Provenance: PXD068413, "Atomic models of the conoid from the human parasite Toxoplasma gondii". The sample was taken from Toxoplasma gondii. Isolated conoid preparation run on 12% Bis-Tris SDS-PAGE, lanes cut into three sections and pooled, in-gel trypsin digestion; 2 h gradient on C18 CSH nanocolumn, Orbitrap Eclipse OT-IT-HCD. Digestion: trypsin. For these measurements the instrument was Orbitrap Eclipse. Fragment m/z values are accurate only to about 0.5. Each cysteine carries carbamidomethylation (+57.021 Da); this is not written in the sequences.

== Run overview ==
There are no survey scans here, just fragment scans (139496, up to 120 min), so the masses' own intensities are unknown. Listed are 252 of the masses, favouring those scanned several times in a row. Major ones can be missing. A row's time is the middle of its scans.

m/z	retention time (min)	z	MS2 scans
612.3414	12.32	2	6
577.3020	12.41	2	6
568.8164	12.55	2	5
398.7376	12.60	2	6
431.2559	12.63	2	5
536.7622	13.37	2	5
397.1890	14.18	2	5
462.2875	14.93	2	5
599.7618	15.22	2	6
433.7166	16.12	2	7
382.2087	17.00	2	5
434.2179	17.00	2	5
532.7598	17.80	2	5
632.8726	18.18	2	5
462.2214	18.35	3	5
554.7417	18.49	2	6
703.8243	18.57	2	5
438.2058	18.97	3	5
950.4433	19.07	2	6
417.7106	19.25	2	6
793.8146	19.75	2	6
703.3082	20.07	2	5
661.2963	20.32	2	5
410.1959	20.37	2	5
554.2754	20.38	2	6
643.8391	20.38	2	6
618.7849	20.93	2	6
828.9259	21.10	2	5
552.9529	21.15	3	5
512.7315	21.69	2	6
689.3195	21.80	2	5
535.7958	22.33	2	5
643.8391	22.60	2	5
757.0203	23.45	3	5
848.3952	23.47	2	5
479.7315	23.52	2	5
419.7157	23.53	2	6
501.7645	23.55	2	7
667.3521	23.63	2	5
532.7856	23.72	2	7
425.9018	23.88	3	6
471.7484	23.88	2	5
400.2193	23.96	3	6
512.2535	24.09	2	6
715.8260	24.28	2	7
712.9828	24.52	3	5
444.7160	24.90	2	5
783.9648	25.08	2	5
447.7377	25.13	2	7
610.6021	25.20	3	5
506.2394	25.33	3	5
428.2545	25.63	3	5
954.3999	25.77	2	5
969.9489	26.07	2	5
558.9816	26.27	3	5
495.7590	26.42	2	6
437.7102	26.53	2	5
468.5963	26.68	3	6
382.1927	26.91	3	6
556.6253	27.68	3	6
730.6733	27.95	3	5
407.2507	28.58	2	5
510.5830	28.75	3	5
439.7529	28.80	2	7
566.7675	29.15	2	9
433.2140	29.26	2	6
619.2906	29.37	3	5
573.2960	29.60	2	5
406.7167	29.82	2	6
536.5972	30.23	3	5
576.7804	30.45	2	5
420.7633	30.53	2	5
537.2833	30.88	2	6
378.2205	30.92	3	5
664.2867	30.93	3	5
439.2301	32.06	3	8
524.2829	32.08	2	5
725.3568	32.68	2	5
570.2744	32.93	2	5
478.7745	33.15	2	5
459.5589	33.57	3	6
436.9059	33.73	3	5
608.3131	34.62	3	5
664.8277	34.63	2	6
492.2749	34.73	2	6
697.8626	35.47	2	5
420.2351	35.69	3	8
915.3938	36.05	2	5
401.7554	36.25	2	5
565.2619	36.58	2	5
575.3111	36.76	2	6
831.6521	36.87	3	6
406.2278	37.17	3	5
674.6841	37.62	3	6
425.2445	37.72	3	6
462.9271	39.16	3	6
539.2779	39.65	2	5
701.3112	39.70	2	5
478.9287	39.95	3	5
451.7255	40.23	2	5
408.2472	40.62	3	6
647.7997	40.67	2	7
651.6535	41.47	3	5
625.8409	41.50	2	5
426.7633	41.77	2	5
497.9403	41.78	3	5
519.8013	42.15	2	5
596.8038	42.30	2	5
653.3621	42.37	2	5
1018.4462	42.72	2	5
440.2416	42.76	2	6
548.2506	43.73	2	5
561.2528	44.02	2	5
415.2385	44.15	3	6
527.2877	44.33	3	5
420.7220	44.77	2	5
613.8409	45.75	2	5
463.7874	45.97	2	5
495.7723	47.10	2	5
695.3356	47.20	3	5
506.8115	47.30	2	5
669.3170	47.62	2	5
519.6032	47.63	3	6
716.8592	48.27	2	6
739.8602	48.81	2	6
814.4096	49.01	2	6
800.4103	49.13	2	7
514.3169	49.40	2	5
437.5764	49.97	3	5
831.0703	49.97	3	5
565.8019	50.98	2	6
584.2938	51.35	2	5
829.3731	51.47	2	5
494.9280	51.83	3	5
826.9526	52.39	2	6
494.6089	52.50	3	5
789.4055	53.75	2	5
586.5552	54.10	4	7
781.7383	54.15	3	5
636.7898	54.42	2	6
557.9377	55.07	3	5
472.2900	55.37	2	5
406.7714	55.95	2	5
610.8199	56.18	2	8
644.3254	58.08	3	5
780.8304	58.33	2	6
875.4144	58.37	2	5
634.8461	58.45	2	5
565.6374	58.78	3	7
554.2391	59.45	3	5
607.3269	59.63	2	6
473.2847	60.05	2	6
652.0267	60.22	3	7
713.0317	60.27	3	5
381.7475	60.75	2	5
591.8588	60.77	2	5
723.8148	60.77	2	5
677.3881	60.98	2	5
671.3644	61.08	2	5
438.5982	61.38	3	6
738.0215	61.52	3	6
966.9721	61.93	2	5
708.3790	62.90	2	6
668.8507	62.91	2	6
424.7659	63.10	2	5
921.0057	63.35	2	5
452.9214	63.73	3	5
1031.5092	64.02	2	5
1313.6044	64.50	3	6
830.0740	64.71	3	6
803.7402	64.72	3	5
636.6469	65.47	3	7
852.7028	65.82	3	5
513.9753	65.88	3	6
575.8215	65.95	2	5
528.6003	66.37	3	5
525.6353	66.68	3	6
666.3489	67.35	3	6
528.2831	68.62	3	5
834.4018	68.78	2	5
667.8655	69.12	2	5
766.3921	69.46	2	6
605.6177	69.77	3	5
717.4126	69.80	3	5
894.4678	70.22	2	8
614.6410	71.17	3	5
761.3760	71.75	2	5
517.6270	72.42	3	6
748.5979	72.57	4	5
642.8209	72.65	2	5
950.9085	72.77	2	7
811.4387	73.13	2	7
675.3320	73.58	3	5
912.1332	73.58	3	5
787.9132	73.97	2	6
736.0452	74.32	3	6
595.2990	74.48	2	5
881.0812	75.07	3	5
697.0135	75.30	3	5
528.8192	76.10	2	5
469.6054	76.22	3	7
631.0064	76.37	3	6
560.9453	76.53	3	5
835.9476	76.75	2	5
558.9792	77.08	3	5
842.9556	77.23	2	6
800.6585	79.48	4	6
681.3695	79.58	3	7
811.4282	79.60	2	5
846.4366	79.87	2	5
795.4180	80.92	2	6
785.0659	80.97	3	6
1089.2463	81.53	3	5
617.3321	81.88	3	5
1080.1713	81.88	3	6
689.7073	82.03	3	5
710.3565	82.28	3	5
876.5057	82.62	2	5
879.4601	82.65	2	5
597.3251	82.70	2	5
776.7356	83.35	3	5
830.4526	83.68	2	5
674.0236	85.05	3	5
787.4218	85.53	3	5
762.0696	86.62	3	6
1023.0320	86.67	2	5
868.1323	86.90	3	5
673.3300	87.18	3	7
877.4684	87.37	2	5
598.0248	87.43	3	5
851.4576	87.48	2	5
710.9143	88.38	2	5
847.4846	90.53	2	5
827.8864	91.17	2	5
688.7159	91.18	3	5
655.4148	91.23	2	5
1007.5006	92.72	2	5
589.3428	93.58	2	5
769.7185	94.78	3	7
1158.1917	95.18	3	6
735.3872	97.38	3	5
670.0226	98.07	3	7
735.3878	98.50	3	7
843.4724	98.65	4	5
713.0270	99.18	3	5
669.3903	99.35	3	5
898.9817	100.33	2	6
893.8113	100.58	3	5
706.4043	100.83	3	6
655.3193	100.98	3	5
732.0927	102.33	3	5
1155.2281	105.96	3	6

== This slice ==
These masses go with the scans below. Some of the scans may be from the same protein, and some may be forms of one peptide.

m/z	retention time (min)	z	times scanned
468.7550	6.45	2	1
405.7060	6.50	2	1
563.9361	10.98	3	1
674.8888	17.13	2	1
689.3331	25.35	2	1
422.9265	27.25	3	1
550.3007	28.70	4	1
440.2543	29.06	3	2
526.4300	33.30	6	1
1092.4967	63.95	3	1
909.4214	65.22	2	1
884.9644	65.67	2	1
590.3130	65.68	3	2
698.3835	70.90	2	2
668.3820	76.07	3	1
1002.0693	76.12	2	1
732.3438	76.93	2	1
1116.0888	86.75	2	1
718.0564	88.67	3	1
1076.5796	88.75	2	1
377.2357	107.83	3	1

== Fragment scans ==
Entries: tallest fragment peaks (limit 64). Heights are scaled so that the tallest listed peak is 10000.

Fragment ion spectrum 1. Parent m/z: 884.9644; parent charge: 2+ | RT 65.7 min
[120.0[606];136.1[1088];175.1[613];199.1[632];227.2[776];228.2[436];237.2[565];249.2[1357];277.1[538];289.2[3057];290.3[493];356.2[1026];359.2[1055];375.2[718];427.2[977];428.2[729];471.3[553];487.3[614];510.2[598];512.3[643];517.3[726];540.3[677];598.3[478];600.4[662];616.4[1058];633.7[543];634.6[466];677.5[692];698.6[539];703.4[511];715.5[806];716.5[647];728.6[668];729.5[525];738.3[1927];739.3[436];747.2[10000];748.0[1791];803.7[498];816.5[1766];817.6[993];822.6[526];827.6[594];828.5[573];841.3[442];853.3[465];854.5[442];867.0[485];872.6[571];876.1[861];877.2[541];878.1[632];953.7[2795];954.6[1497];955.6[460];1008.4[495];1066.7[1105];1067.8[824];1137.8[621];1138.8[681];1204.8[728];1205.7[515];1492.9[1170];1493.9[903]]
Labelled peaks: 289.2 = y2, 517.3 = y4, 616.4 = y5, 715.5 = y6, 1066.7 = y9, 1137.8 = y10, 1492.9 = y13, 747.2 = y13^2, 803.7 = y14^2, 703.4 = b6, 356.2 = b3-H2O, 249.2 = a2, 816.5 = y7 or b7, 953.7 = y8 or b8, 876.1 = p-H2O^2, 1067.8 = y9 M+1, 1493.9 = y13 M+1
Proposed sequence: YLPEEALHTVVIDNR (99%)
Source protein: Uncharacterized protein (TGME49_239400, A0A125YXW8)

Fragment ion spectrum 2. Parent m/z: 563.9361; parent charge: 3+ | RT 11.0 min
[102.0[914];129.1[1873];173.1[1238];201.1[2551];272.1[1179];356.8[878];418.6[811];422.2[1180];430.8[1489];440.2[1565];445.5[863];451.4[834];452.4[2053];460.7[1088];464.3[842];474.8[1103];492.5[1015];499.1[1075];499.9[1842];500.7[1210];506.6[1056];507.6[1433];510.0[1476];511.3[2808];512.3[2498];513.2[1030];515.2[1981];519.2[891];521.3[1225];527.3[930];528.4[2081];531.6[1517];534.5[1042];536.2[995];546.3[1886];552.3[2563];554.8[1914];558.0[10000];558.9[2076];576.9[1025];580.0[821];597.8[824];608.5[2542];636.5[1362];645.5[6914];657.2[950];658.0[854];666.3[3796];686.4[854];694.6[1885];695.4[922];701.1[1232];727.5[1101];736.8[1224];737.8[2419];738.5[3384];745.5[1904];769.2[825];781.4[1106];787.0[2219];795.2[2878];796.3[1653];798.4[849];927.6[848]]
Labelled peaks: 440.2 = y4, 511.3 = y5, 727.5 = y7, 798.4 = y8, 927.6 = y9, 464.3 = y9^2, 528.4 = y10^2, 645.5 = y12^2, 201.1 = b2, 272.1 = b3, 422.2 = y4-H2O, 102.0 = a1, 173.1 = a2, 745.5 = y14^2 or b7-H2O, 558.0 = p-H2O^3
Proposed sequence: EAAEPHKEASEAGARH (99%)
Source protein: Uncharacterized protein (TGME49_239400, A0A125YXW8)

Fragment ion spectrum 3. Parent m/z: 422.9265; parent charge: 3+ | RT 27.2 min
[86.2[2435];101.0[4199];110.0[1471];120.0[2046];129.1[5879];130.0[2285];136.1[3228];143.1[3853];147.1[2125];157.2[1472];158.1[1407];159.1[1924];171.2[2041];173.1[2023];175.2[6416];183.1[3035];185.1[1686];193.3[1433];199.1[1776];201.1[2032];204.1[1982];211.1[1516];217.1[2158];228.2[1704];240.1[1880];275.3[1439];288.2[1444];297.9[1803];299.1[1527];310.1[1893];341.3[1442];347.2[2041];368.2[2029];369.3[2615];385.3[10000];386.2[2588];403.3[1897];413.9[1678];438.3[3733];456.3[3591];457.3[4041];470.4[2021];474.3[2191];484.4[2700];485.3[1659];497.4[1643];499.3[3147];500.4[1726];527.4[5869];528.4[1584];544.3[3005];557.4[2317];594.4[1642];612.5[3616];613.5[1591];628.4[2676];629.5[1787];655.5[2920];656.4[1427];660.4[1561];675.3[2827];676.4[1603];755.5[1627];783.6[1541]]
Labelled peaks: 175.2 = y1, 288.2 = y2, 385.3 = y3, 193.3 = y3^2, 484.4 = y4, 612.5 = y5, 369.3 = b3, 456.3 = b4, 527.4 = b5, 655.5 = b6, 783.6 = b7, 157.2 = y1-H2O, 368.2 = y3-NH3, 438.3 = b4-H2O, 228.2 = a2, 86.2 = imm L/I, 386.2 = y3 M+1, 528.4 = b5 M+1, 613.5 = y5 M+1, 656.4 = b6 M+1
Proposed sequence: RVLSAQQVPLR (99%)
Source protein: Uncharacterized protein (TGME49_239400, A0A125YXW8)

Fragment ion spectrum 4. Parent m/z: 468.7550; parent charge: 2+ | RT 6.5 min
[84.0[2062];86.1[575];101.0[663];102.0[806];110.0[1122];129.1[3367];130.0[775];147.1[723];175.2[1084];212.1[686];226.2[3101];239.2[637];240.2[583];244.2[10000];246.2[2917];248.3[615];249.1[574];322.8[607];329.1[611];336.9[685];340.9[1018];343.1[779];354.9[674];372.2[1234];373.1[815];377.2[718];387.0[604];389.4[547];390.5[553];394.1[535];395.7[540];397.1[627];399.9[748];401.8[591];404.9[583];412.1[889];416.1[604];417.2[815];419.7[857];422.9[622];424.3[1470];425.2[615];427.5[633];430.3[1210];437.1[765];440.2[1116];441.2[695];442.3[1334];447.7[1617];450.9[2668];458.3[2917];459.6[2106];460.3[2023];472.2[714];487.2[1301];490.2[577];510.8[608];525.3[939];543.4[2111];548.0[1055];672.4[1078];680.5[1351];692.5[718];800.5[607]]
Labelled peaks: 175.2 = y1, 246.2 = y2, 430.3 = y4, 543.4 = y5, 680.5 = y6, 340.9 = y6^2, 404.9 = y7^2, 239.2 = b2-H2O, 377.2 = b3-NH3, 101.0 = a1, 86.1 = imm L/I, 110.0 = imm H
Proposed sequence: QQHLSPAR (99%)
Source protein: Uncharacterized protein (TGME49_239400, A0A125YXW8)

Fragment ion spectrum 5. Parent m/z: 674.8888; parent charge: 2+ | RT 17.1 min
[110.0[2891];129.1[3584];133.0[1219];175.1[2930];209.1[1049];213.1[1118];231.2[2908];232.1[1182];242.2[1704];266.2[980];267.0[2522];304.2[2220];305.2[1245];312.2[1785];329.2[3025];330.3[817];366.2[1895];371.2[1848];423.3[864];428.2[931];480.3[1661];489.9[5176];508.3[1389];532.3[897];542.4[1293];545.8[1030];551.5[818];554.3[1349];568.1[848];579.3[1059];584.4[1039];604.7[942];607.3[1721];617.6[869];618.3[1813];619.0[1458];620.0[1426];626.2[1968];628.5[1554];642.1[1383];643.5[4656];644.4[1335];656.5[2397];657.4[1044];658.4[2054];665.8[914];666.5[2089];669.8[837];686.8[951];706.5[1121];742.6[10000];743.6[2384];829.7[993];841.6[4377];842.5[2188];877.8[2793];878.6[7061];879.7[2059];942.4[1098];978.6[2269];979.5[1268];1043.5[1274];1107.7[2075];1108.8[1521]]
Labelled peaks: 175.1 = y1, 329.2 = y3, 428.2 = y4, 542.4 = y5, 643.5 = y6, 742.6 = y7, 841.6 = y8, 978.6 = y9, 489.9 = y9^2, 1107.7 = y10, 554.3 = y10^2, 242.2 = b2, 371.2 = b3, 508.3 = b4, 607.3 = b5, 706.5 = b6, 312.2 = y3-NH3, 480.3 = a4, 665.8 = p-H2O^2, 110.0 = imm H, 644.4 = y6 M+1, 743.6 = y7 M+1, 842.5 = y8 M+1, 979.5 = y9 M+1, 1108.8 = y10 M+1
Proposed sequence: LKEHVVTNVPGR (99%)
Source protein: Uncharacterized protein (TGME49_239400, A0A125YXW8)

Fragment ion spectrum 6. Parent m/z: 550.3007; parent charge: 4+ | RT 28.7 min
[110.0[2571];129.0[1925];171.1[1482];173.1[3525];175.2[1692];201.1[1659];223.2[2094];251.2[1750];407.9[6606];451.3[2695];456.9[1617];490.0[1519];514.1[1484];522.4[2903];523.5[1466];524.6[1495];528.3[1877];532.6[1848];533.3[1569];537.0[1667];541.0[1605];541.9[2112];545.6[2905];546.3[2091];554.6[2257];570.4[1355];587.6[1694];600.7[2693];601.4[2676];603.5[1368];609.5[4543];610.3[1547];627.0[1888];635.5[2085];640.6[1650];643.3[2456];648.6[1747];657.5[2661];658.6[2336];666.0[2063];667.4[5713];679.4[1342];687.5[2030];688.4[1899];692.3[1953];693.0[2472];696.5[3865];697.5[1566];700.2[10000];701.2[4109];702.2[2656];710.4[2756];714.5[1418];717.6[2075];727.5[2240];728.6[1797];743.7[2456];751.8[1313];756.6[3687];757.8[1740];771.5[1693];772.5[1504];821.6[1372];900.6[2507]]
Labelled peaks: 175.2 = y1, 451.3 = y3, 522.4 = y4, 696.5 = y6, 667.4 = y19^3, 532.6 = b10^2, 666.0 = b13^2, 679.4 = y6-NH3, 609.5 = y5 or b12^2, 697.5 = y6 M+1
Proposed sequence: QAASRPARPQPGLATSSAYIR (99%)
Source protein: Uncharacterized protein (TGME49_239400, A0A125YXW8)

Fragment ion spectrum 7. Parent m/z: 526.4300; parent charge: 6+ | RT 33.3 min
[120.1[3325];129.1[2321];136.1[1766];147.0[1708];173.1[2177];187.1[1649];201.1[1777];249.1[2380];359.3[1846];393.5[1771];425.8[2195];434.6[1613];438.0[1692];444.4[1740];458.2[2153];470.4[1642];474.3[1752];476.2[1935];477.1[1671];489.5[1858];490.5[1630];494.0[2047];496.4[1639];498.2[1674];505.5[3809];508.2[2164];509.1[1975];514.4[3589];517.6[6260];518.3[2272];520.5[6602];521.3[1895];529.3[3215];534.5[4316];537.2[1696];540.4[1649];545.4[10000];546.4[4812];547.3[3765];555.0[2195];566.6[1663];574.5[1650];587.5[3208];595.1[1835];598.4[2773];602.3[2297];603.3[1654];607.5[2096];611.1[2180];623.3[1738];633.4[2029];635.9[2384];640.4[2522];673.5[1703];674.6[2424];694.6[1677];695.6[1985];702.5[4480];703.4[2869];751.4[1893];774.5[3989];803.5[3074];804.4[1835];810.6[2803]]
Labelled peaks: none
Proposed sequence: unassigned

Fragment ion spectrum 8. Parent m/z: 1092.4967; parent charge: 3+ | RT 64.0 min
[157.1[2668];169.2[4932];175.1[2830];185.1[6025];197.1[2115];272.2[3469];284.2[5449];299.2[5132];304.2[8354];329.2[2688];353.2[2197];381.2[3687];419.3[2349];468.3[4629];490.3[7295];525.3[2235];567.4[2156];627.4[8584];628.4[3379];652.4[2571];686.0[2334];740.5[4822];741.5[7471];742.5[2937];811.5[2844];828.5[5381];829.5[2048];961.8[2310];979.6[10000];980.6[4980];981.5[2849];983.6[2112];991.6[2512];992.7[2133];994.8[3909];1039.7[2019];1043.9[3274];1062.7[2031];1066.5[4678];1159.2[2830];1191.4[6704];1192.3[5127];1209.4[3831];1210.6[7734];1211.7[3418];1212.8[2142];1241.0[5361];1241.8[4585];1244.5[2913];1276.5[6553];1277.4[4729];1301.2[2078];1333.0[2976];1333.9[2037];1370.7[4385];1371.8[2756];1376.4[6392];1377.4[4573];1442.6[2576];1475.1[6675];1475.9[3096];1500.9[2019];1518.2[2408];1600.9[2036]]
Labelled peaks: 175.1 = y1, 304.2 = y2, 419.3 = y3, 490.3 = y4, 627.4 = y5, 740.5 = y6, 811.5 = y7, 979.6 = y9, 1066.5 = y10, 1210.6 = y12, 1370.7 = y13, 686.0 = y13^2, 1600.9 = y15, 1039.7 = y20^2, 1191.4 = y23^2, 1241.0 = y24^2, 1276.5 = y25^2, 1333.0 = y26^2, 1376.4 = y27^2, 1518.2 = y30^2, 329.2 = b4, 525.3 = b6, 157.1 = y1-H2O, 628.4 = y5 M+1, 980.6 = y9 M+1, 1211.7 = y12 M+1, 1371.8 = y13 M+1
Proposed sequence: GSPSPVSLAVSSESATM[Oxidation]ATECGSSPAALHADER (99%)
Source protein: Uncharacterized protein (TGME49_239400, A0A125YXW8)

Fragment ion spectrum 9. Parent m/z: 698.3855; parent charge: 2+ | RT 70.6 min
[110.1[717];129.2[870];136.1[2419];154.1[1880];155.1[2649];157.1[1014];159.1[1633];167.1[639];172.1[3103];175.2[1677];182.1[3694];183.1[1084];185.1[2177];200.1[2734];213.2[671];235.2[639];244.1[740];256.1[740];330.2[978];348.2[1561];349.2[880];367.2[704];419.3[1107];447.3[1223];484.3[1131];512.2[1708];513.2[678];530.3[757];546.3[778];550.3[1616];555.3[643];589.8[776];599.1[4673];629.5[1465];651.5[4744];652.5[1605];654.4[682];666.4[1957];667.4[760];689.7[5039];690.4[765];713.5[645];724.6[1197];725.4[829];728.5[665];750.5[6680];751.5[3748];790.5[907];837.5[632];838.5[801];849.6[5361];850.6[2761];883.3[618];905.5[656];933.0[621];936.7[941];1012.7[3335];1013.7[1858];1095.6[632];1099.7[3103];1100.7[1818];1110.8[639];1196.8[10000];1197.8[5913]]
Labelled peaks: 175.2 = y1, 651.5 = y5, 750.5 = y6, 849.6 = y7, 1012.7 = y8, 1099.7 = y9, 1196.8 = y10, 599.1 = y10^2, 200.1 = b2, 182.1 = b2-H2O, 367.2 = b4-NH3, 530.3 = b5-NH3, 629.5 = b6-NH3, 728.5 = b7-NH3, 172.1 = a2, 550.3 = y4 or y9^2, 689.7 = p-H2O^2, 136.1 = imm Y, 652.5 = y5 M+1, 751.5 = y6 M+1, 850.6 = y7 M+1, 1013.7 = y8 M+1, 1100.7 = y9 M+1, 1197.8 = y10 M+1
Proposed sequence: QAPSYVVTYVLR (99%)
Source protein: Uncharacterized protein (TGME49_239400, A0A125YXW8)

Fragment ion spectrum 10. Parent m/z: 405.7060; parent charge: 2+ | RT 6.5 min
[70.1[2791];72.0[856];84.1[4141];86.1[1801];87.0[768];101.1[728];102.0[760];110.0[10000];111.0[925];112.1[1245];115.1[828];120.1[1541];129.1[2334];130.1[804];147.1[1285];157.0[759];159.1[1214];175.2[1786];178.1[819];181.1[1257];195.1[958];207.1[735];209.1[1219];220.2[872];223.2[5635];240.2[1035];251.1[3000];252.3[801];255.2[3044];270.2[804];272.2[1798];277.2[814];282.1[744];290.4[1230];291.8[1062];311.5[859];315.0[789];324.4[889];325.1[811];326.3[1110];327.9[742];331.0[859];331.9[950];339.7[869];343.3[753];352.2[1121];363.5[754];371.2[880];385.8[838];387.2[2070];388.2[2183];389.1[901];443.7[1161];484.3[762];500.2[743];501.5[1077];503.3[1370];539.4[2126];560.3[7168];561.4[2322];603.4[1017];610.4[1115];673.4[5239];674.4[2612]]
Labelled peaks: 175.2 = y1, 272.2 = y2, 343.3 = y3, 503.3 = y4, 560.3 = y5, 673.4 = y6, 251.1 = b2, 539.4 = b5, 255.2 = y2-NH3, 326.3 = y3-NH3, 223.2 = a2, 70.1 = imm P, 86.1 = imm L/I, 561.4 = y5 M+1, 674.4 = y6 M+1
Proposed sequence: HLGCAPR (99%)
Source protein: Uncharacterized protein (TGME49_239400, A0A125YXW8)

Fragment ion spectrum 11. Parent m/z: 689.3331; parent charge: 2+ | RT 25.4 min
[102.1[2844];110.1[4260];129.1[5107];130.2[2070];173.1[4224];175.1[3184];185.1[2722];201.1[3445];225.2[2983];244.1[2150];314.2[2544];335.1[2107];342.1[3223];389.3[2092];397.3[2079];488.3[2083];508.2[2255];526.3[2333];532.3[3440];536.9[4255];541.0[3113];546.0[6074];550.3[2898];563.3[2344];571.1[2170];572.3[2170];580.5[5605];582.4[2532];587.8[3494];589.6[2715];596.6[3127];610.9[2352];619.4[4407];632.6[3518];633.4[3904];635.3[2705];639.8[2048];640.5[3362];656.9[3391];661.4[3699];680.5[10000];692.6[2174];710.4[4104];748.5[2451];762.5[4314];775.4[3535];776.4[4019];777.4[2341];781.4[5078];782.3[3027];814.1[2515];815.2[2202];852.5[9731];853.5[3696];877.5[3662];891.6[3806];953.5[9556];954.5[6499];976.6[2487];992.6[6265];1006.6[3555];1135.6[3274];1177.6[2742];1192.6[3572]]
Labelled peaks: 175.1 = y1, 335.1 = y2, 563.3 = y4, 710.4 = y5, 781.4 = y6, 852.5 = y7, 953.5 = y8, 546.0 = y9^2, 1177.6 = y10, 589.6 = y10^2, 201.1 = b2, 526.3 = b5, 508.2 = b5-H2O, 173.1 = a2, 397.3 = a4, 680.5 = p-H2O^2, 110.1 = imm H, 782.3 = y6 M+1, 853.5 = y7 M+1, 954.5 = y8 M+1
Proposed sequence: SLSHTAAFVECR (99%)
Source protein: Uncharacterized protein (TGME49_239400, A0A125YXW8)

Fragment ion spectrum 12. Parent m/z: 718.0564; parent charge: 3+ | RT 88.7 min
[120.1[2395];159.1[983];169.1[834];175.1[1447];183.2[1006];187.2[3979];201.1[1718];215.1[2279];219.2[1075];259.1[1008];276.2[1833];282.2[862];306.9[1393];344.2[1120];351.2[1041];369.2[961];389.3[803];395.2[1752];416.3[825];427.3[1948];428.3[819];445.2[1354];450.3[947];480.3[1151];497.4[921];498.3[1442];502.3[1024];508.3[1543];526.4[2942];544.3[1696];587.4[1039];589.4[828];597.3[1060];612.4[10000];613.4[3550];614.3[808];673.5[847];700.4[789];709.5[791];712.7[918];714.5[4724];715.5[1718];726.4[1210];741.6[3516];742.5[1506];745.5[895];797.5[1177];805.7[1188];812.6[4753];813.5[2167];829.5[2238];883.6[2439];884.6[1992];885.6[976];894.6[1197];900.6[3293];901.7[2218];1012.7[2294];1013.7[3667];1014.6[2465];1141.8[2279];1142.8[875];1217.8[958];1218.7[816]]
Labelled peaks: 175.1 = y1, 416.3 = y3, 612.4 = y5, 306.9 = y5^2, 741.6 = y6, 812.6 = y7, 883.6 = y8, 1012.7 = y9, 1141.8 = y10, 215.1 = b2, 344.2 = b3, 445.2 = b4, 544.3 = b5, 427.3 = b4-H2O, 526.4 = b5-H2O, 894.6 = b9-H2O, 187.2 = a2, 797.5 = a8, 497.4 = y4-H2O or b10-H2O^2, 613.4 = y5 M+1, 742.5 = y6 M+1, 813.5 = y7 M+1, 1142.8 = y10 M+1
Proposed sequence: TLETVPLASVEEAAEPVLQR (99%)
Source protein: Uncharacterized protein (TGME49_239400, A0A125YXW8)

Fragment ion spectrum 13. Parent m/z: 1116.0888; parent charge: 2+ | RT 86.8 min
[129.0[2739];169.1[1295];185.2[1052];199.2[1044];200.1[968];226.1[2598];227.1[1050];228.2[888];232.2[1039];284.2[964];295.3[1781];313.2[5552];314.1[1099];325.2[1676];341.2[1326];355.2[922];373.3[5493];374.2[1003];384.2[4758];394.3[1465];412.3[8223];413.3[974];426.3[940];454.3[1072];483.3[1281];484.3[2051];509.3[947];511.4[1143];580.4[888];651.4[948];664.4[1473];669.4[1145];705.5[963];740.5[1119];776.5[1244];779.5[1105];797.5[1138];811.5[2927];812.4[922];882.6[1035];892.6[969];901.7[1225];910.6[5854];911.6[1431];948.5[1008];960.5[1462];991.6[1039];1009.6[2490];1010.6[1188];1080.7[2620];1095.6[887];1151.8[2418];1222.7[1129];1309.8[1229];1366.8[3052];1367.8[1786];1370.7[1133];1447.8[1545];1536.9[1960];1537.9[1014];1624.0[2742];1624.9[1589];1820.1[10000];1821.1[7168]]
Labelled peaks: 373.3 = y3, 664.4 = y5, 811.5 = y6, 910.6 = y7, 1222.7 = y11, 1309.8 = y12, 1366.8 = y13, 740.5 = y14^2, 1536.9 = y15, 1624.0 = y16, 1820.1 = y18, 185.2 = b2, 313.2 = b3, 412.3 = b4, 509.3 = b5, 1009.6 = b11, 355.2 = y3-H2O, 483.3 = y4-H2O, 484.3 = y4-NH3, 892.6 = y7-H2O, 901.7 = y18-H2O^2, 295.3 = b3-H2O, 394.3 = b4-H2O, 991.6 = b11-H2O, 384.2 = a4, 580.4 = a6, 1080.7 = y9 or b12, 1151.8 = y10 or b13, 374.2 = y3 M+1, 413.3 = b4 M+1, 812.4 = y6 M+1, 911.6 = y7 M+1, 1010.6 = b11 M+1, 1367.8 = y13 M+1, 1537.9 = y15 M+1, 1624.9 = y16 M+1, 1821.1 = y18 M+1
Proposed sequence: SPQVPVSGLGSAAGLVFYQPEK (99%)
Source protein: Uncharacterized protein (TGME49_239400, A0A125YXW8)

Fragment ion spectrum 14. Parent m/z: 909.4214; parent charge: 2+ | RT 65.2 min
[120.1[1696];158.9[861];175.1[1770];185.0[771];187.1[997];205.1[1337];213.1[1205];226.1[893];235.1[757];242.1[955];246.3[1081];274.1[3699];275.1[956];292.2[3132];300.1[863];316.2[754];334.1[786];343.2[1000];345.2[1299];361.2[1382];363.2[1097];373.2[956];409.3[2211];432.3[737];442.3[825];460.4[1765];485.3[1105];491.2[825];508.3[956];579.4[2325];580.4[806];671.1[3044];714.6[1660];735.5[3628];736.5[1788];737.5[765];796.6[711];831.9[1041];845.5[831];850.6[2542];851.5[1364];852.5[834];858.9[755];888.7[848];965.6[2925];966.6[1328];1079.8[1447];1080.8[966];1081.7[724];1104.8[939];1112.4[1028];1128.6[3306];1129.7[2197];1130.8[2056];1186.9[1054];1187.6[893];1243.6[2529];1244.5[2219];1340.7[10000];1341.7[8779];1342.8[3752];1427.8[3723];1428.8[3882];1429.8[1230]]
Labelled peaks: 175.1 = y1, 246.3 = y2, 409.3 = y3, 508.3 = y4, 579.4 = y5, 735.5 = y7, 850.6 = y8, 965.6 = y9, 1128.6 = y10, 1243.6 = y11, 1340.7 = y12, 671.1 = y12^2, 1427.8 = y13, 714.6 = y13^2, 205.1 = b2, 292.2 = b3, 187.1 = b2-H2O, 274.1 = b3-H2O, 373.2 = b4-H2O, 460.4 = b5-H2O, 363.2 = a4, 580.4 = y5 M+1, 736.5 = y7 M+1, 851.5 = y8 M+1, 966.6 = y9 M+1, 1129.7 = y10 M+1, 1244.5 = y11 M+1, 1341.7 = y12 M+1, 1428.8 = y13 M+1
Proposed sequence: FGSVSPDYDDGVAVYAR (99%)
Source protein: Uncharacterized protein (TGME49_239400, A0A125YXW8)

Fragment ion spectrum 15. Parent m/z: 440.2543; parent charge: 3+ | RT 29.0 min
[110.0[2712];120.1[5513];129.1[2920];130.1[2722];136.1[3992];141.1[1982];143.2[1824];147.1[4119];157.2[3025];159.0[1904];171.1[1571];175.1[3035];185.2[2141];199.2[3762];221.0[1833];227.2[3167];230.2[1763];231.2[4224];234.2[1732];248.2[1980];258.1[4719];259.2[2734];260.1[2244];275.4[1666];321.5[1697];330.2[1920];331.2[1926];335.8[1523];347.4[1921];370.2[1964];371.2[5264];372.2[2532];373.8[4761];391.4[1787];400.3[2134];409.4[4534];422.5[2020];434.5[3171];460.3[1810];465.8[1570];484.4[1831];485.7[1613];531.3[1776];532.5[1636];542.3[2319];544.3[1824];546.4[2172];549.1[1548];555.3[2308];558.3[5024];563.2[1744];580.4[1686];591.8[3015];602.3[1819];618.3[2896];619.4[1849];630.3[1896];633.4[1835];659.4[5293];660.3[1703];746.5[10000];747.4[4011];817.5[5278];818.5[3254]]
Labelled peaks: 147.1 = y1, 234.2 = y2, 331.2 = y3, 558.3 = y5, 659.4 = y6, 330.2 = y6^2, 746.5 = y7, 373.8 = y7^2, 817.5 = y8, 409.4 = y8^2, 465.8 = y9^2, 258.1 = b2-H2O, 371.2 = b3-H2O, 248.2 = a2, 434.5 = p-H2O^3, 120.1 = imm F, 747.4 = y7 M+1, 818.5 = y8 M+1
Proposed sequence: QFILASTARPSK (99%)
Source protein: Uncharacterized protein (TGME49_239400, A0A125YXW8)

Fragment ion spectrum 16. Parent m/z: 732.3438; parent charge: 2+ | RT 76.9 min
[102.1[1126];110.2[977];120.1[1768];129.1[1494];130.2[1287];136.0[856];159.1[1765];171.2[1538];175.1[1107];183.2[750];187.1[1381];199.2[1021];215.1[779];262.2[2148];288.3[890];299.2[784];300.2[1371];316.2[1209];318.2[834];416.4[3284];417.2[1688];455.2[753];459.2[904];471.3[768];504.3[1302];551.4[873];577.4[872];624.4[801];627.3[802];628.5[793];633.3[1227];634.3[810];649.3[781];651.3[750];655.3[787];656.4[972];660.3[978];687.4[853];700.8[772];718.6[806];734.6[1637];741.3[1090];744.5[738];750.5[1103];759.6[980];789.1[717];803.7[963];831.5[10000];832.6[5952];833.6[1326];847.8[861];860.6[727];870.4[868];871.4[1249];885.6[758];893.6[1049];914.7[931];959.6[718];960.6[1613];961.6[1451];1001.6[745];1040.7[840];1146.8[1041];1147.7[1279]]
Labelled peaks: 175.1 = y1, 262.2 = y2, 734.6 = y6, 831.5 = y7, 416.4 = y7^2, 960.6 = y8, 318.2 = b3, 504.3 = b4, 633.3 = b5, 171.2 = b2-H2O, 300.2 = b3-H2O, 120.1 = imm F, 159.1 = imm W, 832.6 = y7 M+1
Proposed sequence: STEWEPPFLDSR (90%)
Source protein: Uncharacterized protein (TGME49_239400, A0A125YXW8)

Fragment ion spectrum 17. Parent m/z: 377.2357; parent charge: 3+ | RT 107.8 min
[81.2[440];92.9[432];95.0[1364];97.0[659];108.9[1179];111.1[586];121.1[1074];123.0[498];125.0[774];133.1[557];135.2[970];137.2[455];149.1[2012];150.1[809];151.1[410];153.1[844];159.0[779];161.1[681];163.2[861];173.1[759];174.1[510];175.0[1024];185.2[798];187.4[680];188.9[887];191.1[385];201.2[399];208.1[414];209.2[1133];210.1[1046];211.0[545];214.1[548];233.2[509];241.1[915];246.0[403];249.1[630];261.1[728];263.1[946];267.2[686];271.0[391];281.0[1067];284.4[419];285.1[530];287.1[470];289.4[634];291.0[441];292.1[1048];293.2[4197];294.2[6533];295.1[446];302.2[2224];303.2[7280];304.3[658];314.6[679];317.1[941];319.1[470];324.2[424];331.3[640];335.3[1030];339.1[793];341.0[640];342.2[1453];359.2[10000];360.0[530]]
Labelled peaks: none
Proposed sequence: no confident match

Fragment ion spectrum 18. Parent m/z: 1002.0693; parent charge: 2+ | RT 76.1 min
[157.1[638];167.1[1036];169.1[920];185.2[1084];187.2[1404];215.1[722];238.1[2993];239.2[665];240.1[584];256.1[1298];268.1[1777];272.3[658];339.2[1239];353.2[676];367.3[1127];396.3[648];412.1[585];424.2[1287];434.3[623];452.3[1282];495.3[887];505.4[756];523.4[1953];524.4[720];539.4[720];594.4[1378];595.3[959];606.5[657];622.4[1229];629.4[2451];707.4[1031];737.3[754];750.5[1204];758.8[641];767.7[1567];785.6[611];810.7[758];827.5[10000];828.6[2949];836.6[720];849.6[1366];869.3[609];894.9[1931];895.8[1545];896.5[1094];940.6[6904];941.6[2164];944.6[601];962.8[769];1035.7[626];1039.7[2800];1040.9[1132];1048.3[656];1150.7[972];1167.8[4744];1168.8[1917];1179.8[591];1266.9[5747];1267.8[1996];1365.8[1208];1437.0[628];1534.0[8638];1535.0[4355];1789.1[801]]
Labelled peaks: 629.4 = y5, 827.5 = y7, 940.6 = y8, 1039.7 = y9, 1167.8 = y10, 1266.9 = y11, 1365.8 = y12, 1437.0 = y13, 1534.0 = y14, 767.7 = y14^2, 1789.1 = y17, 836.6 = b9, 157.1 = y1-H2O, 810.7 = y7-NH3, 1150.7 = y10-NH3, 758.8 = y14-H2O^2, 452.3 = b5-H2O, 187.2 = a2, 539.4 = a6, 1035.7 = a11, 828.6 = y7 M+1, 941.6 = y8 M+1, 1040.9 = y9 M+1, 1168.8 = y10 M+1, 1267.8 = y11 M+1, 1535.0 = y14 M+1
Proposed sequence: TLPSAPAVVQVLPTPQTQR (99%)
Source protein: Uncharacterized protein (TGME49_239400, A0A125YXW8)

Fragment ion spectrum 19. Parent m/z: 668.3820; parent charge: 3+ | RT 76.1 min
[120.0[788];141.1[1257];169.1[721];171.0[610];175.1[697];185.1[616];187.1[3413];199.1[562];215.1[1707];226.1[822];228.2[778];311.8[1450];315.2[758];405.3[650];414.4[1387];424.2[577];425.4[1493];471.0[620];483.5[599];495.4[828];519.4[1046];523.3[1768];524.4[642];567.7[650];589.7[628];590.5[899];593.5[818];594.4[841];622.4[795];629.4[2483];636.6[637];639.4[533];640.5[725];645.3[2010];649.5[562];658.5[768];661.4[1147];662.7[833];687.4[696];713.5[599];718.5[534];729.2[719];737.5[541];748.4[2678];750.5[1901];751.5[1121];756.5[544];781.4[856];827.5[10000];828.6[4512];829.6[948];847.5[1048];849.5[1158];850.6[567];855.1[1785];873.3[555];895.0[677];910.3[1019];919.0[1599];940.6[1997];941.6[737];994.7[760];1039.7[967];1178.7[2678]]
Same neutral mass as scan 18, in a different charge state and at about the same time. The peaks in common include that scan's y5, y7, y8 and y9.
Labelled peaks: 175.1 = y1, 629.4 = y5, 315.2 = y5^2, 827.5 = y7, 414.4 = y7^2, 940.6 = y8, 471.0 = y8^2, 1039.7 = y9, 895.0 = y17^2, 215.1 = b2, 737.5 = b8, 713.5 = y6-NH3, 523.3 = b11-H2O^2, 187.1 = a2, 828.6 = y7 M+1, 941.6 = y8 M+1
Proposed sequence: TLPSAPAVVQVLPTPQTQR (99%)
Source protein: Uncharacterized protein (TGME49_239400, A0A125YXW8)

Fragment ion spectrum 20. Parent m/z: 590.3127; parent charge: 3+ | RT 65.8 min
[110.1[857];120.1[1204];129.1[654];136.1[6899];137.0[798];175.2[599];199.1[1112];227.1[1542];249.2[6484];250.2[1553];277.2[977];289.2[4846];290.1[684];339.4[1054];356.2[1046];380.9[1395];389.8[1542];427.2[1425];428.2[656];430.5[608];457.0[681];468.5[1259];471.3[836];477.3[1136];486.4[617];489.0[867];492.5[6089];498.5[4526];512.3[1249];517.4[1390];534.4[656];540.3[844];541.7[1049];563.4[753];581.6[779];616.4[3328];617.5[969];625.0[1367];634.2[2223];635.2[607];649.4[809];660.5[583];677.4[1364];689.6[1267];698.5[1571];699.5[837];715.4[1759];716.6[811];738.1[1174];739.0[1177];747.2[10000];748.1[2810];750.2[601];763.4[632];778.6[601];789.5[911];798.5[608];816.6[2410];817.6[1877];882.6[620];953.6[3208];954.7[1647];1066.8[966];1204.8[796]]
The same neutral mass as scan 1, at another charge and at about the same time. Recurring here: scan 1's y2, y4, y5, y6, y9 and y13^2.
Labelled peaks: 175.2 = y1, 289.2 = y2, 517.4 = y4, 616.4 = y5, 715.4 = y6, 953.6 = y8, 1066.8 = y9, 634.2 = y11^2, 747.2 = y13^2, 498.5 = y13^3, 277.2 = b2, 625.0 = y11-H2O^2, 689.6 = y12-H2O^2, 738.1 = y13-H2O^2, 486.4 = b4-NH3, 249.2 = a2, 356.2 = b3-H2O or y9^3, 468.5 = b8-H2O^2 or y8-H2O^2, 477.3 = b8^2 or y8^2, 698.5 = y12^2 or y6-NH3, 816.6 = y7 or b7, 110.1 = imm H, 136.1 = imm Y, 617.5 = y5 M+1, 716.6 = y6 M+1, 954.7 = y8 M+1
Proposed sequence: YLPEEALHTVVIDNR (99%)
Source protein: Uncharacterized protein (TGME49_239400, A0A125YXW8)

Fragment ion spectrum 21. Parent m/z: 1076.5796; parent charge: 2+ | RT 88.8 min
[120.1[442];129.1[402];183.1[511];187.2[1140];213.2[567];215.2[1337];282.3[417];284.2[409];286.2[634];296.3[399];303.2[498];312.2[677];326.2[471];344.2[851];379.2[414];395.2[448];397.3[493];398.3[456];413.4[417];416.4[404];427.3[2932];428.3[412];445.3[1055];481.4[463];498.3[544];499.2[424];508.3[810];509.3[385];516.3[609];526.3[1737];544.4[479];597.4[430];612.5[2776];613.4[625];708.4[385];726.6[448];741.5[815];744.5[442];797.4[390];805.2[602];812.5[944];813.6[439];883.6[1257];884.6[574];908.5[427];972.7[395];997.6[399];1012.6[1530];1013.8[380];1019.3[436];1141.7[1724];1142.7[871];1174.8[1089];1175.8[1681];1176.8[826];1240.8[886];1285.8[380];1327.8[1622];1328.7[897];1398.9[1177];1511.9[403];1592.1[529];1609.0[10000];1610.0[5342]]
Same neutral mass as scan 12, in a different charge state and at about the same time. Recurring here: scan 12's b5, y3, y5, y6, y7, y8, y9 and y10.
Labelled peaks: 303.2 = y2, 416.4 = y3, 612.5 = y5, 741.5 = y6, 812.5 = y7, 883.6 = y8, 1012.6 = y9, 1141.7 = y10, 1240.8 = y11, 1327.8 = y12, 1398.9 = y13, 1511.9 = y14, 1609.0 = y15, 805.2 = y15^2, 215.2 = b2, 344.2 = b3, 445.3 = b4, 544.4 = b5, 286.2 = y2-NH3, 326.2 = b3-H2O, 427.3 = b4-H2O, 526.3 = b5-H2O, 187.2 = a2, 516.3 = a5, 726.6 = a7, 813.6 = y7 M+1, 1013.8 = y9 M+1, 1142.7 = y10 M+1, 1328.7 = y12 M+1, 1610.0 = y15 M+1
Proposed sequence: TLETVPLASVEEAAEPVLQR (99%)
Source protein: Uncharacterized protein (TGME49_239400, A0A125YXW8)

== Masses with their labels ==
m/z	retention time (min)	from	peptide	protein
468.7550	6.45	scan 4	QQHLSPAR	Uncharacterized protein (A0A125YXW8)
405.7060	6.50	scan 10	HLGCAPR	Uncharacterized protein (A0A125YXW8)
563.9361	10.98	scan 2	EAAEPHKEASEAGARH	Uncharacterized protein (A0A125YXW8)
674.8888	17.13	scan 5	LKEHVVTNVPGR	Uncharacterized protein (A0A125YXW8)
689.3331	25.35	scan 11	SLSHTAAFVECR	Uncharacterized protein (A0A125YXW8)
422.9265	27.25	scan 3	RVLSAQQVPLR	Uncharacterized protein (A0A125YXW8)
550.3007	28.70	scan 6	QAASRPARPQPGLATSSAYIR	Uncharacterized protein (A0A125YXW8)
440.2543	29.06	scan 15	QFILASTARPSK	Uncharacterized protein (A0A125YXW8)
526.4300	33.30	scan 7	unknown	-
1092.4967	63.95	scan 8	GSPSPVSLAVSSESATM[Oxidation]ATECGSSPAALHADER	Uncharacterized protein (A0A125YXW8)
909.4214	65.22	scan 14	FGSVSPDYDDGVAVYAR	Uncharacterized protein (A0A125YXW8)
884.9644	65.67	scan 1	YLPEEALHTVVIDNR	Uncharacterized protein (A0A125YXW8)
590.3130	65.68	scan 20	YLPEEALHTVVIDNR	Uncharacterized protein (A0A125YXW8)
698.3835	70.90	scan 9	QAPSYVVTYVLR	Uncharacterized protein (A0A125YXW8)
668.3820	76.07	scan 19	TLPSAPAVVQVLPTPQTQR	Uncharacterized protein (A0A125YXW8)
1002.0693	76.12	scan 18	TLPSAPAVVQVLPTPQTQR	Uncharacterized protein (A0A125YXW8)
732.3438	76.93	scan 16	STEWEPPFLDSR	Uncharacterized protein (A0A125YXW8)
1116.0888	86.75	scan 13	SPQVPVSGLGSAAGLVFYQPEK	Uncharacterized protein (A0A125YXW8)
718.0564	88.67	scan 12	TLETVPLASVEEAAEPVLQR	Uncharacterized protein (A0A125YXW8)
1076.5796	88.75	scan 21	TLETVPLASVEEAAEPVLQR	Uncharacterized protein (A0A125YXW8)
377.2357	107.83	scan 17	unknown	-

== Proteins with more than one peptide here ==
- Scans 1, 2, 3, 4, 5, 6, 8, 9, 10, 11, 12, 13, 14, 15, 16, 18, 19, 20 and 21: 16 peptides of Uncharacterized protein (TGME49_239400, A0A125YXW8). These scans cover residues 80-112, 214-233, 250-260, 300-318, 335-355, 439-450, 483-521, 527-534, 595-616, 767-778, 892-903, 987-993, 1153-1169 and 1250-1265 of its 1265 residues.